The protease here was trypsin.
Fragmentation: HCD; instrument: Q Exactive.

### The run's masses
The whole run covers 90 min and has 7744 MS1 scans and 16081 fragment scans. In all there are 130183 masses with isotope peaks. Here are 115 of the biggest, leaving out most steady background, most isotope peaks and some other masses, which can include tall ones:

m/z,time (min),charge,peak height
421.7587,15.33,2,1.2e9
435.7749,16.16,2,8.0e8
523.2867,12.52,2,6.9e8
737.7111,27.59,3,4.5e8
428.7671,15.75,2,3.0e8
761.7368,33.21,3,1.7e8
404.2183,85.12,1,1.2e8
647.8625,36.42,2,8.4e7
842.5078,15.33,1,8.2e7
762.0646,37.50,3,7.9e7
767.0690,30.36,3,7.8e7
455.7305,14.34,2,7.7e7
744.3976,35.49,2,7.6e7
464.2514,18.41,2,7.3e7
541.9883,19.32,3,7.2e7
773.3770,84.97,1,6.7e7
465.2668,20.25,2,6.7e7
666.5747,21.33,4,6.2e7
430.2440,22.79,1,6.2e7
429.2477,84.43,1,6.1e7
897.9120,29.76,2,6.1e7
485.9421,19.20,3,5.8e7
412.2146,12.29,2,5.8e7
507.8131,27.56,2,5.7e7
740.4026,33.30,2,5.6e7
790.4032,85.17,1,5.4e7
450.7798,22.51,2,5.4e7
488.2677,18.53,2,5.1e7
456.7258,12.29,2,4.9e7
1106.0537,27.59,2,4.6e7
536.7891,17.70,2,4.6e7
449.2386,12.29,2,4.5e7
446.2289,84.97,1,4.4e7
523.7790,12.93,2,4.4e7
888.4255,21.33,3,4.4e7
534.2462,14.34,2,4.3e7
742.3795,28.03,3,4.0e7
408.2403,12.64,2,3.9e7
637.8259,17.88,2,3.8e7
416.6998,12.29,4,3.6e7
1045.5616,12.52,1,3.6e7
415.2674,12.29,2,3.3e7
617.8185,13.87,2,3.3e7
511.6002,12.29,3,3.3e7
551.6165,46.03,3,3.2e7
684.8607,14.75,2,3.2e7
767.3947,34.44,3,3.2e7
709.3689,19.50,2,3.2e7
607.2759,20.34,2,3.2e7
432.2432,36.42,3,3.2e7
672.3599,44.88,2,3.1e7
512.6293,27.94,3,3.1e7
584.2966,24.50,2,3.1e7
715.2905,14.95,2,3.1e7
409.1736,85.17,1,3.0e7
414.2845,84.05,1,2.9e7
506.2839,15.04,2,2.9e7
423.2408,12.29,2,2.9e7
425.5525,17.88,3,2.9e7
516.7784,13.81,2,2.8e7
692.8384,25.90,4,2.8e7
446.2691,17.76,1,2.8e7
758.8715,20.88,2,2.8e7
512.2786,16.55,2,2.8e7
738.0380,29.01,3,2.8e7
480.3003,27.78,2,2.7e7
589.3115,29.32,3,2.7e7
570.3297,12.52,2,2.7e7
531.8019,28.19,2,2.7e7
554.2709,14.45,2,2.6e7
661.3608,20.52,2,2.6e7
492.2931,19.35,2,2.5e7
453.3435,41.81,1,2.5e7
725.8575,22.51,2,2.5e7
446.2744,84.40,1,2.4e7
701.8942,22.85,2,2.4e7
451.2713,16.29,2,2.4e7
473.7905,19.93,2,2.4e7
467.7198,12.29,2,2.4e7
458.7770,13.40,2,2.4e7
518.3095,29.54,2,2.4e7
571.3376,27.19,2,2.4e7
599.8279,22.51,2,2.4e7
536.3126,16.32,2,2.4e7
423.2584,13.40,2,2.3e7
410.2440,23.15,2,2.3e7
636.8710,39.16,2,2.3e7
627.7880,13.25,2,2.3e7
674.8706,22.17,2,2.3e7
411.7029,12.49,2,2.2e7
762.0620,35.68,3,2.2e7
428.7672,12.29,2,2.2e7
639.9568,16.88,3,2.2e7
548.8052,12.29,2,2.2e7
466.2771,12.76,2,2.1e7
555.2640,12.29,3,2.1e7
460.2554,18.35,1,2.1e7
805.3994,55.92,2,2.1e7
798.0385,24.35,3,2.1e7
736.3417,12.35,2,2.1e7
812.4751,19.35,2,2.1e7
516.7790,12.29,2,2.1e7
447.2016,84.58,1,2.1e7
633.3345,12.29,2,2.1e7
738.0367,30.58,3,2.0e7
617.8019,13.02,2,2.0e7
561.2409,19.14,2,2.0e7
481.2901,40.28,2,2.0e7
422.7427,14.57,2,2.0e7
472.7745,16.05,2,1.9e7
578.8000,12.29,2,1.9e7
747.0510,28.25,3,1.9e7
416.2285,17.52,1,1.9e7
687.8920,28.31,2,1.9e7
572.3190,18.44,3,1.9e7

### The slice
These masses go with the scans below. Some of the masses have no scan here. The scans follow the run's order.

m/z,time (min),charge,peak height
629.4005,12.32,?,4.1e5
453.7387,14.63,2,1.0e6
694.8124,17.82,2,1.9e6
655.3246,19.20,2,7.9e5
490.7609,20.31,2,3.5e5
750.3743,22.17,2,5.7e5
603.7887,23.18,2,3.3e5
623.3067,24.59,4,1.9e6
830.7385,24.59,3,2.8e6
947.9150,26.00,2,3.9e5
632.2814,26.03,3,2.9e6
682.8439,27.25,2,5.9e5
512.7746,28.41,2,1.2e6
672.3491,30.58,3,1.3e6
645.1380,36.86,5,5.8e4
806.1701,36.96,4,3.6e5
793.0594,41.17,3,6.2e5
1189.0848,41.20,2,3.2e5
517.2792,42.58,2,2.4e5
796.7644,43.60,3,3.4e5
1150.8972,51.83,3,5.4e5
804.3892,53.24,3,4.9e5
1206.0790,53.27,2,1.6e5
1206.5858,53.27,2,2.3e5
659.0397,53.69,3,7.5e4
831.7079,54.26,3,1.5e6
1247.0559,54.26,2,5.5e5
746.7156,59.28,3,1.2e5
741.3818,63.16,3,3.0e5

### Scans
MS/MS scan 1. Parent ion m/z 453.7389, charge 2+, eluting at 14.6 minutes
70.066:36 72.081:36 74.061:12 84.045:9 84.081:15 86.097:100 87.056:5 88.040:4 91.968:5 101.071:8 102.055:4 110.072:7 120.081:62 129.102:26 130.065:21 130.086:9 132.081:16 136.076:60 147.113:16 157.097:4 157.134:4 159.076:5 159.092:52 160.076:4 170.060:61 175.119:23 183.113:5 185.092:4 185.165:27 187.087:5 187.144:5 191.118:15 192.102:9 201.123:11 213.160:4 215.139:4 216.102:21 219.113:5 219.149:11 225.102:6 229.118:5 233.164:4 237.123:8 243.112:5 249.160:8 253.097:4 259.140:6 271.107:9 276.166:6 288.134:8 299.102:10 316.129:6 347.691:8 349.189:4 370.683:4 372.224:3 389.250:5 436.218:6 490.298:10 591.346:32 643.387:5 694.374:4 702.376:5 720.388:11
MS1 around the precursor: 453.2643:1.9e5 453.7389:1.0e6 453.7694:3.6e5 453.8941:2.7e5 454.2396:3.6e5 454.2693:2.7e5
What it could be:
#1 WETTITR, 0.99
Explained peaks: 86.097 = immonium L/I, 159.092 = immonium W, 591.346 = y5, 175.119 = y1, 74.061 = immonium T, 720.388 = y6, 490.298 = y4, 84.045 = immonium E-H2O, 288.134 = a2, 276.166 = y2, 316.129 = b2, 259.140 = y2-NH3, 702.376 = y6-H2O, 389.250 = y3, 102.055 = immonium E, 372.224 = y3-NH3

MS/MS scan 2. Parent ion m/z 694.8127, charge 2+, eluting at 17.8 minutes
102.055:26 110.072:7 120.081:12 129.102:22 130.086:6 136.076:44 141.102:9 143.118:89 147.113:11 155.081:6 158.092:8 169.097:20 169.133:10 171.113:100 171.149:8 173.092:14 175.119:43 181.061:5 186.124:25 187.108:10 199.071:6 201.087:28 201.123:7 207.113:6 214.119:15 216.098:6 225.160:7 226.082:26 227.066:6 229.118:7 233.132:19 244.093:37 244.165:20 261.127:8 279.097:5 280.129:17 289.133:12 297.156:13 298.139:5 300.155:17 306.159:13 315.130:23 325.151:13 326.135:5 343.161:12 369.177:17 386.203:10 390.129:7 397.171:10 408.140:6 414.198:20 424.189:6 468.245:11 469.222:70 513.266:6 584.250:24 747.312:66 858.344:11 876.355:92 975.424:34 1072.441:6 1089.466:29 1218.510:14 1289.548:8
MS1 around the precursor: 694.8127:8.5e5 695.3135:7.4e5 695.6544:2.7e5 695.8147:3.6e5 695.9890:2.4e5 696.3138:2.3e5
What it could be:
#1 VAENVEYDYMR, 0.99
Explained peaks: 171.113 = b2, 876.355 = y6, 143.118 = a2, 469.222 = y3, 747.312 = y5, 136.076 = immonium Y, 175.119 = y1, 244.093 = internal-EN, 975.424 = y7, 1089.466 = y8, 201.087 = internal-AE, 226.082 = internal-EN-H2O, 102.055 = immonium E, 186.124 = internal-NV-CO, 584.250 = y4, 315.130 = internal-AEN, 414.198 = b4, 300.155 = b3, 214.119 = internal-NV, 173.092 = internal-AE-CO, 1218.510 = y9, 325.151 = internal-ENV-H2O, 306.159 = y2, 289.133 = y2-NH3, 343.161 = internal-ENV, 858.344 = y6-H2O, 386.203 = a4, 397.171 = b4-NH3, 158.092 = y1-NH3, 1289.548 = y10, 229.118 = internal-VE, 390.129 = internal-EYD-H2O, 201.123 = internal-VE-CO, 513.266 = b5, 408.140 = internal-EYD, 1072.441 = y8-NH3, 216.098 = internal-EN-CO, 279.097 = internal-YD

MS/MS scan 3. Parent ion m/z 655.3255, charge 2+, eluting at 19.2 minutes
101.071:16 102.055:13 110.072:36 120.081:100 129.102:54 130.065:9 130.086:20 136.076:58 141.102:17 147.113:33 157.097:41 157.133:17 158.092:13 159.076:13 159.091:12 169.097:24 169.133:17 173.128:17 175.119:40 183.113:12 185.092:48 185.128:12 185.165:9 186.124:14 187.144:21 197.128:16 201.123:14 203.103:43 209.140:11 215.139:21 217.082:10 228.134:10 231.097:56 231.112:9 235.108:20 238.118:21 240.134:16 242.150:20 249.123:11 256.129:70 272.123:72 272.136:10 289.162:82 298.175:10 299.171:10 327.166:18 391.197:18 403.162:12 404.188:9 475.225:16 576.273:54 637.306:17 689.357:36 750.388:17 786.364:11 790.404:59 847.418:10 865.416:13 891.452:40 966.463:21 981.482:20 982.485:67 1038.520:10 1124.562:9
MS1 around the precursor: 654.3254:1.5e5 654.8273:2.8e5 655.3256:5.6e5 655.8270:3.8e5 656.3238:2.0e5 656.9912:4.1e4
What it could be:
#1 VGDFTTLTADNR, 0.99
Explained peaks: 120.081 = immonium F, 289.162 = y2, 272.123 = b3, 790.404 = y7, 129.102 = a2, 576.273 = y5, 157.097 = b2, 891.452 = y8, 175.119 = y1, 689.357 = y6, 475.225 = y4, 158.092 = y1-NH3, 272.136 = y2-NH3, 1038.520 = y9, 404.188 = y3

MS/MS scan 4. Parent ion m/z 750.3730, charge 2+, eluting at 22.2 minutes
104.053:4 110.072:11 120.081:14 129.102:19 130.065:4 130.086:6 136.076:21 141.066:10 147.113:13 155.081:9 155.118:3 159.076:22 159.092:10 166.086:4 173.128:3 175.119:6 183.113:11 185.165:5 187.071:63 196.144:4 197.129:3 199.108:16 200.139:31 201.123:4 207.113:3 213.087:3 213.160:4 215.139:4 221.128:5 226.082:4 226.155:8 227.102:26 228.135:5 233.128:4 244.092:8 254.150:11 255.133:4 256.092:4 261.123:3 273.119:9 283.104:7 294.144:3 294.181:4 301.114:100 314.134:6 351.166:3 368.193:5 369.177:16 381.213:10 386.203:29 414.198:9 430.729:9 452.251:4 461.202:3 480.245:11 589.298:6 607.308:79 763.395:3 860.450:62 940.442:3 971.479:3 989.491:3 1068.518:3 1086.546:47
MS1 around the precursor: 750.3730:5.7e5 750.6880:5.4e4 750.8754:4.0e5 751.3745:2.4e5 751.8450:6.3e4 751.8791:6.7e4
What it could be: none found

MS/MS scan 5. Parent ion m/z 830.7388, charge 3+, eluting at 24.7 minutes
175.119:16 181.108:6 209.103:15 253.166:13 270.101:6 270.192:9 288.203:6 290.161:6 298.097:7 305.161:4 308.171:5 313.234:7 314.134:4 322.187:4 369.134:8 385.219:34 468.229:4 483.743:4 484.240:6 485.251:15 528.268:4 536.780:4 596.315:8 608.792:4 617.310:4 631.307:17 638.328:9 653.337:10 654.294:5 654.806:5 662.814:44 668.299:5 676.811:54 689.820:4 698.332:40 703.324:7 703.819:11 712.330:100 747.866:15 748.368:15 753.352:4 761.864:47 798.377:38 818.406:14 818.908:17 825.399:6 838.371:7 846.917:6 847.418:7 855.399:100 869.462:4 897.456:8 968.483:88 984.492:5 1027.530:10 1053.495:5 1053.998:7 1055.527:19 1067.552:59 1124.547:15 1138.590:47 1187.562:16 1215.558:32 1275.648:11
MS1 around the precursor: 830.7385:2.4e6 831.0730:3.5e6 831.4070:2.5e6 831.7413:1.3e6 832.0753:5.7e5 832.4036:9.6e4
What it could be:
#1 LRDPNGPFSAC(cam)HAVLGPSEYFR, 0.99
Explained peaks: 855.399 = y7, 712.330 = b13 2+, 968.483 = y8, 1067.552 = y9, 676.811 = b12 2+, 1138.590 = y10, 761.864 = b14 2+, 798.377 = y6, 385.219 = b3, 1215.558 = b11, 1055.527 = b10, 818.908 = b15 2+ M+1, 1187.562 = a11, 175.119 = y1, 485.251 = y3, 209.103 = internal-HA, 818.406 = b15 2+, 253.166 = b2-NH3, 703.819 = b13-NH3 2+, 1275.648 = y11, 653.337 = b6, 1027.530 = a10, 270.192 = b2, 638.328 = y11 2+, 897.456 = b8, 369.134 = internal-AC(cam)H, 596.315 = b5, 847.418 = b16 2+ M+1, 703.324 = b13-H2O 2+, 298.097 = internal-C(cam)H, 1053.998 = y19 2+ M+1, 838.371 = y7-NH3, 181.108 = internal-HA-CO, 846.917 = b16 2+, 270.101 = internal-C(cam)H-CO, 484.240 = b9-NH3 2+, 668.299 = b12-NH3 2+, 308.171 = internal-HAV, 984.492 = b9, 1053.495 = y19 2+, 869.462 = a8, 753.352 = b14-NH3 2+, 305.161 = y2-NH3, 528.268 = b10 2+, 468.229 = y3-NH3, 483.743 = b9-H2O 2+, 314.134 = internal-PSE, 322.187 = y2

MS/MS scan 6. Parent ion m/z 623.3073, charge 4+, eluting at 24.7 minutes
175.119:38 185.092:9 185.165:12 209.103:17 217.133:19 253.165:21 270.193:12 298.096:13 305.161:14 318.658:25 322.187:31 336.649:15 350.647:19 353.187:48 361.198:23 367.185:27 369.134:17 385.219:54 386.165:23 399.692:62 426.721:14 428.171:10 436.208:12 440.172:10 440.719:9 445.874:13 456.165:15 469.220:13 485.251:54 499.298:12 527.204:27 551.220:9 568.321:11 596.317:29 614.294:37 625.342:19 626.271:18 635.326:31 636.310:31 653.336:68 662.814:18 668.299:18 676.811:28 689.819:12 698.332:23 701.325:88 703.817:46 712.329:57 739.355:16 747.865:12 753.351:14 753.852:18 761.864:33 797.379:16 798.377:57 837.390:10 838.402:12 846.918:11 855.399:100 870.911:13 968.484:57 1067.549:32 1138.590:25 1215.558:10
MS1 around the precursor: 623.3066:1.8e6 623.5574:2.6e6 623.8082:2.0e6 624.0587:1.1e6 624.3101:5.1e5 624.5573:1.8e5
The same neutral mass as scan 5, at another charge and at about the same time. Recurring here: scan 5's y1, y2, y3, y6, y7, y8, y9 and y10.
What it could be:
#1 LRDPNGPFSAC(cam)HAVLGPSEYFR, 0.99
Explained peaks: 855.399 = y7, 701.325 = y5, 653.336 = b6, 399.692 = y6 2+, 968.484 = y8, 798.377 = y6, 712.329 = b13 2+, 485.251 = y3, 385.219 = b3, 703.817 = b13-NH3 2+, 175.119 = y1, 614.294 = y4, 761.864 = b14 2+, 1067.549 = y9, 635.326 = b6-H2O, 636.310 = b6-NH3, 322.187 = y2, 596.317 = b5, 676.811 = b12 2+, 367.185 = b7-NH3 2+, 318.658 = b6-NH3 2+, 1138.590 = y10, 253.165 = b2-NH3, 625.342 = a6, 753.852 = b14-NH3 2+ M+1, 668.299 = b12-NH3 2+, 369.134 = internal-AC(cam)H, 209.103 = internal-HA, 797.379 = y14 2+, 456.165 = internal-SAC(cam)H, 305.161 = y2-NH3, 753.351 = b14-NH3 2+, 298.096 = internal-C(cam)H, 870.911 = y15 2+, 270.193 = b2, 838.402 = b16-NH3 2+, 568.321 = a5, 846.918 = b16 2+, 440.172 = internal-AC(cam)HA, 1215.558 = b11, 837.390 = y7-H2O, 440.719 = b8-NH3 2+, 185.092 = internal-PS

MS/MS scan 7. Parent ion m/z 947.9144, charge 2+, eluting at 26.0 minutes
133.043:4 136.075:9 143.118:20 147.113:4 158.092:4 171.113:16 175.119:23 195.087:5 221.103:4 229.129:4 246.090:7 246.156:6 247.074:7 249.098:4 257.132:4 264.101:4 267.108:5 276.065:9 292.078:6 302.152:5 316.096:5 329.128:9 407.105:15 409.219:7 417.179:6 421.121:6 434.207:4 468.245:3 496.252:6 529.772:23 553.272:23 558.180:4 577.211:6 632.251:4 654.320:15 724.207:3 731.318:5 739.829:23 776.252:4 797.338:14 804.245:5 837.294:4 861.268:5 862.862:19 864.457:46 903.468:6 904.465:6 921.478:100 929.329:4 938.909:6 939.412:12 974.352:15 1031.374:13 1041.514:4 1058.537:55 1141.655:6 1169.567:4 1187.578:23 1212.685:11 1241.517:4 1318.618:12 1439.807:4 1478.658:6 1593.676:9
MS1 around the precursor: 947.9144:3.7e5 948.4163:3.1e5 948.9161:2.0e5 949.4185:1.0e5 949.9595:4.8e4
What it could be:
#1 GIMDC(cam)MEHGPLTGSYAR, 0.99
Explained peaks: 921.478 = y9, 1058.537 = y10, 864.457 = y8, 553.272 = y5, 529.772 = y10 2+, 739.829 = y13 2+, 1187.578 = y11, 175.119 = y1, 143.118 = a2, 862.862 = y15 2+, 171.113 = b2, 407.105 = internal-MDC(cam), 654.320 = y6, 974.352 = b8, 797.338 = y14 2+, 1031.374 = b9, 939.412 = precursor-H2O 2+ M+1, 1318.618 = y12, 136.075 = immonium Y, 1593.676 = y14, 276.065 = internal-DC(cam), 409.219 = y3, 247.074 = internal-MD, 1478.658 = y13, 421.121 = internal-C(cam)ME, 938.909 = precursor-H2O 2+, 904.465 = y9-H2O M+1, 417.179 = b4, 496.252 = y4, 246.156 = y2, 577.211 = b5, 292.078 = internal-C(cam)M, 903.468 = y9-H2O, 302.152 = b3, 731.318 = y13-NH3 2+, 267.108 = internal-EH, 195.087 = internal-HG, 558.180 = internal-C(cam)MEH, 837.294 = b7, 158.092 = y1-NH3, 1169.567 = y11-H2O, 1241.517 = b11, 133.043 = immonium C(cam), 1041.514 = y10-NH3, 229.129 = y2-NH3, 249.098 = internal-EH-H2O

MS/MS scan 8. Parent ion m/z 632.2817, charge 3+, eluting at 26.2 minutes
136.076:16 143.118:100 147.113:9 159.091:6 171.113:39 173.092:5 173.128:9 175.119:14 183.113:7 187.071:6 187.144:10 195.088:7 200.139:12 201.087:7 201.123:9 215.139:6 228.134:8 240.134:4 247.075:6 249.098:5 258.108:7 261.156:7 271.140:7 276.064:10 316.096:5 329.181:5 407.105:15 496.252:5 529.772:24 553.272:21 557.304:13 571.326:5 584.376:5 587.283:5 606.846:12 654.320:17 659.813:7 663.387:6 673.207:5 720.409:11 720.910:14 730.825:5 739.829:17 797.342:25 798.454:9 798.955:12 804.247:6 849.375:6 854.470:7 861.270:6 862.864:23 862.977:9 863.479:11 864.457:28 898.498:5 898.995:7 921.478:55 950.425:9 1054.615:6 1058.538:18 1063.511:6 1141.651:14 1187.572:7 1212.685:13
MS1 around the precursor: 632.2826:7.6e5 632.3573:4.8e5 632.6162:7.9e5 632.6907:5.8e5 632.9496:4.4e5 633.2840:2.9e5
Same neutral mass as scan 7, in a different charge state and at about the same time. The peaks in common include that scan's y8, y9, y10, y10 2+, y11, y13 2+, y14 2+ and y15 2+.
What it could be:
#1 GIMDC(cam)MEHGPLTGSYAR, 0.99
Explained peaks: 143.118 = a2, 921.478 = y9, 171.113 = b2, 864.457 = y8, 797.342 = y14 2+, 529.772 = y10 2+, 862.864 = y15 2+, 553.272 = y5, 1058.538 = y10, 739.829 = y13 2+, 654.320 = y6, 136.076 = immonium Y, 407.105 = internal-MDC(cam), 175.119 = y1, 276.064 = internal-DC(cam), 187.144 = internal-LT-CO, 1187.572 = y11, 195.088 = internal-HG, 659.813 = y12 2+, 215.139 = internal-LT, 247.075 = internal-MD, 496.252 = y4, 730.825 = y13-H2O 2+

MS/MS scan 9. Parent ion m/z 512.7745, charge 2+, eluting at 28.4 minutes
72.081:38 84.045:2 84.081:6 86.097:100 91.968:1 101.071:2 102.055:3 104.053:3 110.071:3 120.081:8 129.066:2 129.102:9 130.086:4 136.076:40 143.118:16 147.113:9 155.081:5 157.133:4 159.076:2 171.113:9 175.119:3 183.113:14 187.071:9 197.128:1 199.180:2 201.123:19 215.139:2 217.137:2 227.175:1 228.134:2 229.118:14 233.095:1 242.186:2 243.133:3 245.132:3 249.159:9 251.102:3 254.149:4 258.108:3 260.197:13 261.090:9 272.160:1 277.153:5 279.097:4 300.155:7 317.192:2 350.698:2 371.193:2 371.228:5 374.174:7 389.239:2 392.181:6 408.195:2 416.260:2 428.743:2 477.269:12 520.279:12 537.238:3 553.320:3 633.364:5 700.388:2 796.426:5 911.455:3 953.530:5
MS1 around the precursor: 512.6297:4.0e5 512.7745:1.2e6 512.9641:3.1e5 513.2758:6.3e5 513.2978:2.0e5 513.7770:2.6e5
What it could be:
#1 LDYIMELK, 0.99
Explained peaks: 86.097 = immonium L/I, 136.076 = immonium Y, 201.123 = a2, 229.118 = b2, 260.197 = y2, 520.279 = y4, 249.159 = internal-YI-CO, 129.102 = y1-H2O, 147.113 = y1, 261.090 = internal-ME, 374.174 = b3-H2O, 392.181 = b3, 84.081 = immonium K-NH3, 277.153 = internal-YI, 796.426 = y6, 371.228 = y3-H2O, 633.364 = y5, 279.097 = internal-DY, 130.086 = y1-NH3, 251.102 = internal-DY-CO, 911.455 = y7, 537.238 = internal-YIME, 245.132 = internal-IM, 102.055 = immonium E, 243.133 = internal-EL, 104.053 = immonium M, 84.045 = immonium E-H2O, 215.139 = internal-EL-CO, 389.239 = y3, 242.186 = y2-H2O, 217.137 = internal-IM-CO, 408.195 = internal-YIM, 233.095 = internal-ME-CO

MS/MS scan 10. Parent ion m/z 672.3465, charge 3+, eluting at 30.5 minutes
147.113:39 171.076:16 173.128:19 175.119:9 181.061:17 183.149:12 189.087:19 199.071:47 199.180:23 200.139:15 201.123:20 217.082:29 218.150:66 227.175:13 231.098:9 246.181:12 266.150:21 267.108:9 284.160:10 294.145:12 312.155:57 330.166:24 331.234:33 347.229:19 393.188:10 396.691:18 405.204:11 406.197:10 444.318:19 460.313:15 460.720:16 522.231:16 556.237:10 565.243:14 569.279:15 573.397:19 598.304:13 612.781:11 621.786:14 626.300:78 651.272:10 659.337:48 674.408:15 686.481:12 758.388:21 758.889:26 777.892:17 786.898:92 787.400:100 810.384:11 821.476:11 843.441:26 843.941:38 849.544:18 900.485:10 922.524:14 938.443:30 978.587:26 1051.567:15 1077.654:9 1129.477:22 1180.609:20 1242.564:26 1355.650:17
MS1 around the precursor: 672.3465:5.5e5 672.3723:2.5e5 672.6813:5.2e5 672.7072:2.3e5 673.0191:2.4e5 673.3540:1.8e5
What it could be:
#1 ESLLGPTHEETFTEIIAK, 0.90
Explained peaks: 787.400 = y14 2+ M+1, 786.898 = y14 2+, 218.150 = y2, 312.155 = b3-H2O, 659.337 = y11 2+, 199.071 = b2-H2O, 147.113 = y1, 843.941 = y15 2+ M+1, 331.234 = y3, 217.082 = b2, 843.441 = y15 2+, 758.889 = y13 2+ M+1, 330.166 = b3, 199.180 = internal-LL-CO, 758.388 = y13 2+, 1180.609 = y10, 201.123 = y2-NH3, 189.087 = a2, 444.318 = y4, 777.892 = y14-H2O 2+, 1051.567 = y9, 200.139 = y2-H2O, 674.408 = y6, 922.524 = y8, 227.175 = internal-LL, 821.476 = y7, 393.188 = internal-GPTH, 231.098 = internal-ET, 267.108 = internal-HE
Likely co-fragmented peptide: RGPGGSGGPSQVEYILLTVK/3 at m/z 672.37, with 246.181 = y2, 347.229 = y3, 460.313 = y4, 569.279 = b7, 573.397 = y5, 626.300 = b8, 686.481 = y6, 810.384 = b10, 849.544 = y7, 938.443 = b11, 978.587 = y8, 1077.654 = y9

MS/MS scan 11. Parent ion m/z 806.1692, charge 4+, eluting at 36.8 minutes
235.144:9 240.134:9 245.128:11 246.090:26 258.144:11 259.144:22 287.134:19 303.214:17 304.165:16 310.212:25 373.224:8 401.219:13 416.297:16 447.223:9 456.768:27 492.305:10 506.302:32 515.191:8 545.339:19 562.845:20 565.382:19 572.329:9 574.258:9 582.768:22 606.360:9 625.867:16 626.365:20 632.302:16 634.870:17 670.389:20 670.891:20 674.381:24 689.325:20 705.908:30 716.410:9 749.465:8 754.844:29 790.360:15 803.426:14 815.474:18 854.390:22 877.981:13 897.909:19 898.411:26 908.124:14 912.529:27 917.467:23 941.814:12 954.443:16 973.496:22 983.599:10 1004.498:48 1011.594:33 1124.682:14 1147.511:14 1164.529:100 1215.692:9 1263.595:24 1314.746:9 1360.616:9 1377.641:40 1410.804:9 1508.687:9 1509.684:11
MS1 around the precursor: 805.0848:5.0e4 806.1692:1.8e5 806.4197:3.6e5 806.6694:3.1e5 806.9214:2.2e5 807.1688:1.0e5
What it could be:
#1 VGFPVLVRPSYVLSGAAMNVC(cam)SNEEELKR, 0.99
Explained peaks: 1164.529 = y9, 1004.498 = y8, 1377.641 = y11, 705.908 = b13-NH3 2+, 754.844 = y12 2+, 898.411 = y16 2+ M+1, 246.090 = internal-MN, 310.212 = internal-PVL, 1263.595 = y10, 674.381 = y5, 917.467 = y7, 582.768 = y9 2+, 854.390 = y15 2+, 973.496 = y26 3+, 689.325 = y11 2+, 287.134 = internal-SGAA, 565.382 = internal-PVLVR, 545.339 = y4, 897.909 = y16 2+, 303.214 = y2, 954.443 = y17 2+, 304.165 = b3, 416.297 = y3, 632.302 = y10 2+, 790.360 = y13 2+, 803.426 = y6, 908.124 = y24 3+, 1147.511 = y9-NH3, 401.219 = b4, 258.144 = internal-LSG, 245.128 = internal-FP, 1509.684 = y12 M+1, 447.223 = internal-PSYV, 574.258 = y9-NH3 2+, 1508.687 = y12, 1314.746 = b12, 1410.804 = b13-NH3, 240.134 = internal-LSG-H2O, 1360.616 = y11-NH3, 1215.692 = b11, 373.224 = a4

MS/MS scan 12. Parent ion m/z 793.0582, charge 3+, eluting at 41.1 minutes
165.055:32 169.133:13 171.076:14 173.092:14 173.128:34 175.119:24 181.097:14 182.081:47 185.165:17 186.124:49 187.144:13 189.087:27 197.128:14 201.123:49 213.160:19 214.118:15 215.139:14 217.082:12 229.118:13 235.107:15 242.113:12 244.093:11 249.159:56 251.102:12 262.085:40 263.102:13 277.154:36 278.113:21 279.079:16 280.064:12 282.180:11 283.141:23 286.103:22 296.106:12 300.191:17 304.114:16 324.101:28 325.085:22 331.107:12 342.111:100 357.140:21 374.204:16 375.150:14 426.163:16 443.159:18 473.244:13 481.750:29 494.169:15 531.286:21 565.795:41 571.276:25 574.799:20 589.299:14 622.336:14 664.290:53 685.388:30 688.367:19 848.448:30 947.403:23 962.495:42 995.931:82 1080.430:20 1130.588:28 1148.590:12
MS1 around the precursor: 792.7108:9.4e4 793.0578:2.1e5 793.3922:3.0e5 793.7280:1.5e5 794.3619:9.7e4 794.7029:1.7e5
What it could be:
#1 STGKPTLYNVSLVLSDTASTC(cam)Y, 0.90
Explained peaks: 342.111 = y2, 182.081 = y1, 962.495 = b9, 565.795 = b11-H2O 2+, 848.448 = b8, 685.388 = b7, 481.750 = b9 2+, 324.101 = y2-H2O, 1130.588 = b11-H2O, 189.087 = b2, 286.103 = internal-SDT-H2O, 531.286 = b10 2+, 574.799 = b11 2+, 688.367 = internal-PTLYNV, 443.159 = y3, 300.191 = internal-VSL, 304.114 = internal-SDT, 374.204 = b4, 375.150 = internal-SDTA, 589.299 = internal-PTLYN, 622.336 = b12-H2O 2+, 171.076 = b2-H2O, 1148.590 = b11, 282.180 = internal-VSL-H2O

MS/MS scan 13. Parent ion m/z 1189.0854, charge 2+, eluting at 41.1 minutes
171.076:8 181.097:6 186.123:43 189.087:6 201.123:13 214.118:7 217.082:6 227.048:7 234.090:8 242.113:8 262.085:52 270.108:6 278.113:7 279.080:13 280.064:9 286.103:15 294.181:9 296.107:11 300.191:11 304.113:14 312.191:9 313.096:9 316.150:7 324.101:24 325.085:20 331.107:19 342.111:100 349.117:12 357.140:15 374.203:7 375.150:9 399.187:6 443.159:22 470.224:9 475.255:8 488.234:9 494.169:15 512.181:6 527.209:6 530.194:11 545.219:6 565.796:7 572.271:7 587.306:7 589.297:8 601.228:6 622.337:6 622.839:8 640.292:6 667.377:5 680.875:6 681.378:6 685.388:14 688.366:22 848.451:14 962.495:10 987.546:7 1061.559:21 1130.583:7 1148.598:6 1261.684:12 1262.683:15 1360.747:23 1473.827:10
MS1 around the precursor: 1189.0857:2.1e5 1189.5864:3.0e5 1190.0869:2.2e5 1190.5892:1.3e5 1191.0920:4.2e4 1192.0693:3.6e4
Same neutral mass as scan 12, in a different charge state and at about the same time. Shared peaks include that scan's b2, b4, b7, b8, b9, b11, y2 and y3.
What it could be:
#1 STGKPTLYNVSLVLSDTASTC(cam)Y, 0.99
Explained peaks: 342.111 = y2, 324.101 = y2-H2O, 1360.747 = b13, 688.366 = internal-PTLYNV, 443.159 = y3, 1061.559 = b10, 331.107 = internal-STC(cam)-H2O, 286.103 = internal-SDT-H2O, 1262.683 = b12 M+1, 848.451 = b8, 685.388 = b7, 304.113 = internal-SDT, 1261.684 = b12, 349.117 = internal-STC(cam), 300.191 = internal-VSL, 530.194 = y4, 1473.827 = b14, 962.495 = b9, 294.181 = internal-PTL-H2O, 375.150 = internal-SDTA, 312.191 = internal-PTL, 171.076 = b2-H2O, 589.297 = internal-PTLYN, 622.839 = b12-H2O 2+ M+1, 475.255 = internal-PTLY, 565.796 = b11-H2O 2+, 374.203 = b4, 1130.583 = b11-H2O, 316.150 = internal-LSD, 622.337 = b12-H2O 2+, 681.378 = b13 2+ M+1, 1148.598 = b11, 680.875 = b13 2+, 189.087 = b2, 512.181 = y4-H2O, 601.228 = y5, 667.377 = b7-H2O

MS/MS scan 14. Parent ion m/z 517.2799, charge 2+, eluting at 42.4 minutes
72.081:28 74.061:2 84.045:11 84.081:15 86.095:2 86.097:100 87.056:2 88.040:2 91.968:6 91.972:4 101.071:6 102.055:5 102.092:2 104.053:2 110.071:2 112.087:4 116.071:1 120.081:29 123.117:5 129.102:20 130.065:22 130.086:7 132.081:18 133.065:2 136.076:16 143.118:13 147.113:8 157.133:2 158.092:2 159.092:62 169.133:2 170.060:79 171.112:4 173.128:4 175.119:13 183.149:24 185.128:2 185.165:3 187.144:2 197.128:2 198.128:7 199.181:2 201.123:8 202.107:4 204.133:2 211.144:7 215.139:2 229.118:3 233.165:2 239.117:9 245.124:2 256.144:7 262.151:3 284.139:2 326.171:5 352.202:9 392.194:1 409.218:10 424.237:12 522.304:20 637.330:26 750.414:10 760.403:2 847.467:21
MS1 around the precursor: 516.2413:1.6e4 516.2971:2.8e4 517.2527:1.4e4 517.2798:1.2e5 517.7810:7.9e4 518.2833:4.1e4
What it could be:
#1 WPIDLFSR, 0.99
Explained peaks: 86.097 = immonium L/I, 159.092 = immonium W, 120.081 = immonium F, 637.330 = y5, 183.149 = internal-PI-CO, 847.467 = y7, 522.304 = y4, 175.119 = y1, 424.237 = y7 2+, 750.414 = y6, 409.218 = y3, 201.123 = internal-ID-CO, 211.144 = internal-PI, 256.144 = a2, 326.171 = internal-PID, 112.087 = immonium R-NH3, 262.151 = y2, 229.118 = internal-ID, 284.139 = b2, 158.092 = y1-NH3, 88.040 = immonium D, 245.124 = y2-NH3, 392.194 = y3-NH3

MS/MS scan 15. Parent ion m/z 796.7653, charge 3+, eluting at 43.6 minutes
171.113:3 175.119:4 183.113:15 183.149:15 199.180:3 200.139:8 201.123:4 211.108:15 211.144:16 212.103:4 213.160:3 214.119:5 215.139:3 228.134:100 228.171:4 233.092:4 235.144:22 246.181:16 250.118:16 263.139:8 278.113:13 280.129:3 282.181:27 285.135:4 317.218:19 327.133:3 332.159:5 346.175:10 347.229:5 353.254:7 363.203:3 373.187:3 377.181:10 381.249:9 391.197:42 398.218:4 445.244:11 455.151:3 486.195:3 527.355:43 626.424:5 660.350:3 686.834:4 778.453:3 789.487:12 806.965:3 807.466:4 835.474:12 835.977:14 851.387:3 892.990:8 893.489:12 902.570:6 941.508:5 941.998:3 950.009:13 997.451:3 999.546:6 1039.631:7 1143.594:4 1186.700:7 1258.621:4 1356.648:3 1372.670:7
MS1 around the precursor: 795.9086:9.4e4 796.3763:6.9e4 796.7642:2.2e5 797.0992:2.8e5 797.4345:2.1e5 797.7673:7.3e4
What it could be:
#1 INYVNN(deam)GGGAQIFHIYVPIAVK, 0.98
Explained peaks: 228.134 = b2, 527.355 = y5, 391.197 = b3, 282.181 = internal-PIA, 235.144 = internal-YV-CO, 317.218 = y3, 246.181 = y2, 211.144 = internal-PI, 250.118 = internal-NY-CO, 211.108 = b2-NH3, 183.149 = internal-PI-CO, 835.977 = y16 2+ M+1, 950.009 = y18 2+, 278.113 = internal-NY, 835.474 = y16 2+, 893.489 = y17 2+ M+1, 789.487 = y7, 377.181 = internal-NYV, 381.249 = internal-VPIA, 200.139 = a2, 263.139 = internal-YV, 892.990 = y17 2+, 1186.700 = y10, 1039.631 = y9, 999.546 = y19 2+, 902.570 = y8, 626.424 = y6, 214.119 = internal-VN, 807.466 = y15 2+ M+1, 398.218 = internal-IFH, 285.135 = internal-FH, 228.171 = y2-H2O, 363.203 = a3, 806.965 = y15 2+, 171.113 = internal-AV, 373.187 = b3-H2O, 778.453 = y14 2+

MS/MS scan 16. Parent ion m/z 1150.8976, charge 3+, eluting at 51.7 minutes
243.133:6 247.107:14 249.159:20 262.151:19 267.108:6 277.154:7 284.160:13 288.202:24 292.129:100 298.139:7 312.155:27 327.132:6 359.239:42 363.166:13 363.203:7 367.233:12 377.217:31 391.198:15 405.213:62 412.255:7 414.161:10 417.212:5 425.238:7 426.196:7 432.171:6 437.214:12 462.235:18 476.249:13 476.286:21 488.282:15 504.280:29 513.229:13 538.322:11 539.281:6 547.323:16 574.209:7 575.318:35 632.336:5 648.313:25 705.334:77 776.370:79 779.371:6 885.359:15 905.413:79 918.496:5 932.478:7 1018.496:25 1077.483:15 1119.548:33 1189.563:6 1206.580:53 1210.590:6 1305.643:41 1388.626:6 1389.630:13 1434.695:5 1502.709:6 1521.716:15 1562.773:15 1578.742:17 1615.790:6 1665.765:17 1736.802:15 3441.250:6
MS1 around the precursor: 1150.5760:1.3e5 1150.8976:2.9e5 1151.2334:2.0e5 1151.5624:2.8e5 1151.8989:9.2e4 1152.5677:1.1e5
What it could be:
#1 GAYIVAGSDENPDVILVASGSEVSTLEAGC(cam)EALR isolated at M+1, 0.55
#2 GAYIVAGSDEN(deam)PDVILVASGSEVSTLEAGC(cam)EALR, 0.05
Deamidation and a 13C precursor both add about 1 Da.
Explained peaks for the leading candidate: 292.129 = b3, 905.413 = y8, 776.370 = y7, 705.334 = y6, 405.213 = b4, 1206.580 = y11, 359.239 = y3, 1305.643 = y12, 575.318 = b6, 1119.548 = y10, 377.217 = a4, 504.280 = b5, 312.155 = internal-PDV, 1018.496 = y9, 648.313 = y5, 288.202 = y2, 476.286 = a5, 249.159 = internal-YI-CO, 1665.765 = y16, 1578.742 = y15, 547.323 = a6, 1521.716 = y14, 1736.802 = y17, 488.282 = y4, 1077.483 = b11, 1389.630 = b14 M+1, 538.322 = internal-PDVIL, 277.154 = internal-YI, 425.238 = internal-PDVI, 426.196 = internal-NPDV, 327.132 = internal-NPD, 243.133 = internal-LE, 1388.626 = b14, 632.336 = b7, 1434.695 = y13

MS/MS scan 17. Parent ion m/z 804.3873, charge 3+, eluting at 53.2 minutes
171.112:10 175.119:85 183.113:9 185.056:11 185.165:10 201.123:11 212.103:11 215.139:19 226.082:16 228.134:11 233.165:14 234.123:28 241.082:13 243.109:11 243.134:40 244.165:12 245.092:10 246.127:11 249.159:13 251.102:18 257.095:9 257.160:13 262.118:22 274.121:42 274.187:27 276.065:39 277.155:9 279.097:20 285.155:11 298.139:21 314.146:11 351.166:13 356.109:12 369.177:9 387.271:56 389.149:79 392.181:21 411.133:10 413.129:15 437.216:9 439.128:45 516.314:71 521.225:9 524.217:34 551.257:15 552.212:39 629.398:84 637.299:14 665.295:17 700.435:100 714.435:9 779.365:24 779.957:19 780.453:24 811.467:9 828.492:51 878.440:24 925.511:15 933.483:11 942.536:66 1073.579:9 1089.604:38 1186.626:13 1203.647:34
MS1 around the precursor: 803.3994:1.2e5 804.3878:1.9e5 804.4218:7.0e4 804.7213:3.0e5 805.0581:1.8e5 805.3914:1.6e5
What it could be:
#1 LC(cam)DYIEEDGLNFNQALELVR, 0.90
Explained peaks: 700.435 = y6, 175.119 = y1, 629.398 = y5, 389.149 = b3, 516.314 = y4, 942.536 = y8, 387.271 = y3, 828.492 = y7, 439.128 = internal-C(cam)DY, 274.121 = b2, 243.134 = internal-IE, 552.212 = b4, 276.065 = internal-C(cam)D, 1089.604 = y9, 524.217 = a4, 1203.647 = y10, 234.123 = internal-NF-CO, 274.187 = y2, 262.118 = internal-NF, 392.181 = internal-DYI, 279.097 = internal-DY, 215.139 = internal-IE-CO, 251.102 = internal-DY-CO, 665.295 = b5, 925.511 = y8-NH3, 637.299 = a5, 249.159 = internal-YI-CO, 257.160 = y2-NH3, 1186.626 = y10-NH3, 314.146 = internal-NQA, 228.134 = internal-LN, 285.155 = internal-GLN, 243.109 = internal-NQ, 246.127 = a2, 171.112 = internal-GL, 277.155 = internal-YI, 521.225 = internal-DYIE, 811.467 = y7-NH3

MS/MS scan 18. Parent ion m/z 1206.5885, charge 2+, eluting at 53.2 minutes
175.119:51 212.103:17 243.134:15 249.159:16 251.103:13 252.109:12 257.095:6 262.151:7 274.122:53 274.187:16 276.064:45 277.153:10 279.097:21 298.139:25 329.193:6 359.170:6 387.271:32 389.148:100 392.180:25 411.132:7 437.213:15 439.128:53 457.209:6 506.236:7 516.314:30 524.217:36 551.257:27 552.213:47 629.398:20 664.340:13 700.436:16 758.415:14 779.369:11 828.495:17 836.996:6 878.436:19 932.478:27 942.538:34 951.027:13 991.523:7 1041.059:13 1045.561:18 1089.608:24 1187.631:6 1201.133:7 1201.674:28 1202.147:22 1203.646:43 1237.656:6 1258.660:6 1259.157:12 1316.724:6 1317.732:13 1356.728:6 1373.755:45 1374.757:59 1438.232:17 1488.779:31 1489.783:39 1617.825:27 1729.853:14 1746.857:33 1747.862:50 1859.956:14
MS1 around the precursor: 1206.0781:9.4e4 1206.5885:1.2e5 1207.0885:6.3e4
What it could be:
#1 LC(cam)DYIEEDGLNFNQALELVR isolated at M+1, 0.99
Explained peaks: 389.148 = b3, 1374.757 = y12 M+1, 274.122 = b2, 439.128 = internal-C(cam)DY, 175.119 = y1, 1747.862 = y15 M+1, 552.213 = b4, 276.064 = internal-C(cam)D, 1373.755 = y12, 1203.646 = y10, 1489.783 = y13 M+1, 524.217 = a4, 942.538 = y8, 1746.857 = y15, 387.271 = y3, 1488.779 = y13, 516.314 = y4, 1617.825 = y14, 392.180 = internal-DYI, 1089.608 = y9, 279.097 = internal-DY, 629.398 = y5, 828.495 = y7, 700.436 = y6, 249.159 = internal-YI-CO, 274.187 = y2, 243.134 = internal-IE, 1729.853 = y15-NH3, 1859.956 = y16, 251.103 = internal-DY-CO, 1317.732 = y11 M+1, 277.153 = internal-YI, 1356.728 = y12-NH3, 1316.724 = y11

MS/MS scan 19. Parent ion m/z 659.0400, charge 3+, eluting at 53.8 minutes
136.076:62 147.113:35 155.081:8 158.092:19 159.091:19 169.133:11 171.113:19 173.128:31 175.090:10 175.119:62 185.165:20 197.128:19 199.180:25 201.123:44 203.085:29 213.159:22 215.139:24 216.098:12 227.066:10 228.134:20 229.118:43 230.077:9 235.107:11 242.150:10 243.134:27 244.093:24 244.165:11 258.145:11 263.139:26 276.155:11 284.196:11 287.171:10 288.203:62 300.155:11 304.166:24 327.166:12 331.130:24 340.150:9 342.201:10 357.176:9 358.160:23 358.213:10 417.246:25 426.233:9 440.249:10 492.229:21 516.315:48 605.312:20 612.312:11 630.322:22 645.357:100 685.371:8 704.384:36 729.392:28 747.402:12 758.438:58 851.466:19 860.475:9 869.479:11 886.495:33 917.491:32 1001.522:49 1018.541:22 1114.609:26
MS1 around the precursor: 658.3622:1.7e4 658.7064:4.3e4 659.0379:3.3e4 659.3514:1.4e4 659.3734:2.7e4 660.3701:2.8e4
What it could be:
#1 VGFVGSTVIIDQLEVEIR isolated at M+1, 0.99
Explained peaks: 645.357 = y5, 175.119 = y1, 288.203 = y2, 758.438 = y6, 1001.522 = y8, 516.315 = y4, 886.495 = y7, 729.392 = b8-H2O, 1114.609 = y9, 417.246 = y3, 304.166 = b3, 358.160 = internal-EVE, 630.322 = b7-H2O, 158.092 = y1-NH3, 747.402 = b8, 869.479 = y7-NH3, 342.201 = internal-IID, 340.150 = internal-EVE-H2O, 357.176 = internal-IDQ

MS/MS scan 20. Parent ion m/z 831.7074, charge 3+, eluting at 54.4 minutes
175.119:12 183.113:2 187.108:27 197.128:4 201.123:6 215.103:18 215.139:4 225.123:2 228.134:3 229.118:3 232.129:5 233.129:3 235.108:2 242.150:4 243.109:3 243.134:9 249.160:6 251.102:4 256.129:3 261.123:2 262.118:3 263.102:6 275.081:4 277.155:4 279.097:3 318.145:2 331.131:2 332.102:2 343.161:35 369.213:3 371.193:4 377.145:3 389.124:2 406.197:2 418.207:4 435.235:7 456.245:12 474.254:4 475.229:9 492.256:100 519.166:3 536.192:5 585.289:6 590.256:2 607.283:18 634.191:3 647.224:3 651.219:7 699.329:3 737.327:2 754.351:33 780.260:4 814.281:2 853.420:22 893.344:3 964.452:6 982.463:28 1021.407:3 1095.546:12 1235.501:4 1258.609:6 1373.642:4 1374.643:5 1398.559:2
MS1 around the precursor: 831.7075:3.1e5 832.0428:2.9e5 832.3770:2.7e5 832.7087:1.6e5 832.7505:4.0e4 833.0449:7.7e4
What it could be:
#1 DVQLEGGC(cam)NFDYIEVFDGPYR, 0.99
Explained peaks: 492.256 = y4, 343.161 = b3, 754.351 = y6, 982.463 = y8, 187.108 = a2, 853.420 = y7, 215.103 = b2, 607.283 = y5, 456.245 = b4, 175.119 = y1, 1095.546 = y9, 475.229 = y4-NH3, 243.134 = internal-LE, 435.235 = y3, 249.160 = internal-YI-CO, 263.102 = internal-FD, 201.123 = internal-EV-CO, 585.289 = b5, 964.452 = y8-H2O, 1258.609 = y10, 1374.643 = y11 M+1, 418.207 = y3-NH3, 1235.501 = b11, 371.193 = internal-QLE, 215.139 = internal-LE-CO, 275.081 = internal-C(cam)N, 251.102 = internal-DY-CO, 1373.642 = y11, 277.155 = internal-YI, 242.150 = internal-QL, 228.134 = internal-VQ, 262.118 = internal-NF, 279.097 = internal-DY, 233.129 = internal-PY-CO, 377.145 = internal-NFD, 229.118 = internal-EV, 699.329 = b7, 235.108 = internal-FD-CO, 225.123 = internal-LE-H2O, 1398.559 = b12, 389.124 = internal-GGC(cam)N, 332.102 = internal-GC(cam)N, 590.256 = y5-NH3, 737.327 = y6-NH3, 318.145 = internal-GPY, 261.123 = internal-PY, 406.197 = internal-YIE

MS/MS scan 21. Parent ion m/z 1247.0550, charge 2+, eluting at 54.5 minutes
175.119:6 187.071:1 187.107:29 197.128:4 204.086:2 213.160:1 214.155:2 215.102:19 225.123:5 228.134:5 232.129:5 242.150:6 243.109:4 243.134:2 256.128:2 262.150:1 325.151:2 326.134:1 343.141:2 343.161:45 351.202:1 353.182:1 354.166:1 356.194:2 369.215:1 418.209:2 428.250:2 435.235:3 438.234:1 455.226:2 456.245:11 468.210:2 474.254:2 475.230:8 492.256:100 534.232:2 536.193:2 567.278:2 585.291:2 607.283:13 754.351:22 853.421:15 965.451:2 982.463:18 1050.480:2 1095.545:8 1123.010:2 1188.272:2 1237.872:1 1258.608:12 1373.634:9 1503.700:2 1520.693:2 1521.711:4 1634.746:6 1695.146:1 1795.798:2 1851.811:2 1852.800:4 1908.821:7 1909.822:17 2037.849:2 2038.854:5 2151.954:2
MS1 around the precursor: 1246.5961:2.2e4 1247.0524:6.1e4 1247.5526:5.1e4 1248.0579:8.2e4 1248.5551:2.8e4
The same neutral mass as scan 20, at another charge and at about the same time. Recurring here: scan 20's y4, y5, y6, y7, y8, y9, y10 and y11.
What it could be:
#1 DVQLEGGC(cam)NFDYIEVFDGPYR, 0.99
Explained peaks: 492.256 = y4, 343.161 = b3, 187.107 = a2, 754.351 = y6, 215.102 = b2, 982.463 = y8, 853.421 = y7, 607.283 = y5, 1258.608 = y10, 456.245 = b4, 1373.634 = y11, 1095.545 = y9, 475.230 = y4-NH3, 1908.821 = y16, 1634.746 = y13, 242.150 = internal-QL, 175.119 = y1, 228.134 = internal-VQ, 225.123 = internal-LE-H2O, 1852.800 = y15 M+1, 435.235 = y3, 214.155 = internal-QL-CO, 1851.811 = y15, 1520.693 = y12, 243.134 = internal-LE, 418.209 = y3-NH3, 2037.849 = y17, 585.291 = b5, 325.151 = b3-H2O, 428.250 = a4, 567.278 = b5-H2O, 438.234 = b4-H2O, 326.134 = b3-NH3, 187.071 = internal-EG

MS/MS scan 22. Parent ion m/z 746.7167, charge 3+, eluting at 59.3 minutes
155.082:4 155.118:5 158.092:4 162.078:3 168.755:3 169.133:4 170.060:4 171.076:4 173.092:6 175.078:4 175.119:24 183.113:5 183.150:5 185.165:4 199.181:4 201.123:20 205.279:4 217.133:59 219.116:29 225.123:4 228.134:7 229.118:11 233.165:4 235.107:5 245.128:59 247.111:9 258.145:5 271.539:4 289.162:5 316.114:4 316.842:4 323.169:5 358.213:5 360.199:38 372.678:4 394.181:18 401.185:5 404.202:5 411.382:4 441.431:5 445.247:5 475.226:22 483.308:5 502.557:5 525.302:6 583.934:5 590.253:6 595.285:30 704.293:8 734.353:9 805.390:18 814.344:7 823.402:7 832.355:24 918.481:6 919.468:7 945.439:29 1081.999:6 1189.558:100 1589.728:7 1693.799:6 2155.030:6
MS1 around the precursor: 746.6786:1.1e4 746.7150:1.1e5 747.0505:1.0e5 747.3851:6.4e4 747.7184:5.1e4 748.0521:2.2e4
What it could be:
#1 M(ox)VFSVATALIPFLQNDDANR, 0.99
Explained peaks: 1189.558 = y10, 217.133 = internal-PF-CO, 245.128 = internal-PF, 360.199 = y3, 595.285 = y10 2+, 945.439 = y8, 219.116 = a2, 175.119 = y1, 832.355 = y7, 475.226 = y4, 805.390 = b8-H2O, 394.181 = b3, 247.111 = b2, 734.353 = b7-H2O, 704.293 = y6, 814.344 = y7-H2O, 823.402 = b8, 590.253 = y5, 918.481 = b9-H2O, 173.092 = internal-AT, 235.107 = internal-FS, 289.162 = y2, 183.113 = b2-CH4SO, 358.213 = internal-IPF, 258.145 = internal-SVA, 155.082 = internal-AT-H2O, 158.092 = y1-NH3

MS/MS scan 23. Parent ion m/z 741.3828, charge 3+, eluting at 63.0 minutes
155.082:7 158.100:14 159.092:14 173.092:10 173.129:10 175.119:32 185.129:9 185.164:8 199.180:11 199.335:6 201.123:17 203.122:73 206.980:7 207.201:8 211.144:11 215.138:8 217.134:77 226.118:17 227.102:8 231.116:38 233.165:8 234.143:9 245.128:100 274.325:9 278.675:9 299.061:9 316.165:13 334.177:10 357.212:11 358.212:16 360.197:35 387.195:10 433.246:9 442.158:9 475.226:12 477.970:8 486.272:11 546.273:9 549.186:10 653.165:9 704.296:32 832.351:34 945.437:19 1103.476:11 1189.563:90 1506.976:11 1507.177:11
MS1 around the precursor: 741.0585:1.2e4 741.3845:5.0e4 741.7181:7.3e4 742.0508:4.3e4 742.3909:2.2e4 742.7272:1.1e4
Compared with scan 22, this peptide measures about 16.00 Da lighter. The peaks in common include scan 22's y1, y3, y4, y6, y7, y8 and y10. Shifted by that mass: scan 22's b2 to 231.116.
What it could be:
#1 MVFSVATALIPFLQNDDANR, 0.90
Explained peaks: 245.128 = internal-PF, 1189.563 = y10, 217.134 = internal-PF-CO, 203.122 = a2, 231.116 = b2, 360.197 = y3, 832.351 = y7, 175.119 = y1, 704.296 = y6, 945.437 = y8, 358.212 = internal-IPF, 316.165 = internal-VFS-H2O, 475.226 = y4, 486.272 = internal-PFLQ, 211.144 = internal-IP, 357.212 = internal-ATAL, 334.177 = internal-VFS, 173.092 = internal-AT, 185.129 = internal-AL, 546.273 = b5-H2O, 433.246 = internal-VFSV, 155.082 = internal-AT-H2O

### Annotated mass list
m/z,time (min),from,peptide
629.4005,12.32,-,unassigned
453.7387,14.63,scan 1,WETTITR
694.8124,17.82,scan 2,VAENVEYDYMR
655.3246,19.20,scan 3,VGDFTTLTADNR
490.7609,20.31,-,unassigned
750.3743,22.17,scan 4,unassigned
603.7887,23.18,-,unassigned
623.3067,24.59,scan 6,LRDPNGPFSAC(cam)HAVLGPSEYFR
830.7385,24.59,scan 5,LRDPNGPFSAC(cam)HAVLGPSEYFR
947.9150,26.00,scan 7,GIMDC(cam)MEHGPLTGSYAR
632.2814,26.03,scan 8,GIMDC(cam)MEHGPLTGSYAR
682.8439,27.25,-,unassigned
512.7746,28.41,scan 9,LDYIMELK
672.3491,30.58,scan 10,ESLLGPTHEETFTEIIAK
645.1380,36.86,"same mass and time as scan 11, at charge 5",VGFPVLVRPSYVLSGAAMNVC(cam)SNEEELKR
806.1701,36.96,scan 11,VGFPVLVRPSYVLSGAAMNVC(cam)SNEEELKR
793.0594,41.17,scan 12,STGKPTLYNVSLVLSDTASTC(cam)Y
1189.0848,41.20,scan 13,STGKPTLYNVSLVLSDTASTC(cam)Y
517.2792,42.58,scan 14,WPIDLFSR
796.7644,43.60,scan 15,INYVNN(deam)GGGAQIFHIYVPIAVK
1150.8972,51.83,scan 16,GAYIVAGSDENPDVILVASGSEVSTLEAGC(cam)EALR isolated at M+1 (uncertain)
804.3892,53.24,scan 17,LC(cam)DYIEEDGLNFNQALELVR
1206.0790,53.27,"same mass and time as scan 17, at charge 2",LC(cam)DYIEEDGLNFNQALELVR
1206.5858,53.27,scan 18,LC(cam)DYIEEDGLNFNQALELVR isolated at M+1
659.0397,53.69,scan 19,VGFVGSTVIIDQLEVEIR isolated at M+1
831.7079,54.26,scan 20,DVQLEGGC(cam)NFDYIEVFDGPYR
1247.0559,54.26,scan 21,DVQLEGGC(cam)NFDYIEVFDGPYR
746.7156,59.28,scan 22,M(ox)VFSVATALIPFLQNDDANR
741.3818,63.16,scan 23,MVFSVATALIPFLQNDDANR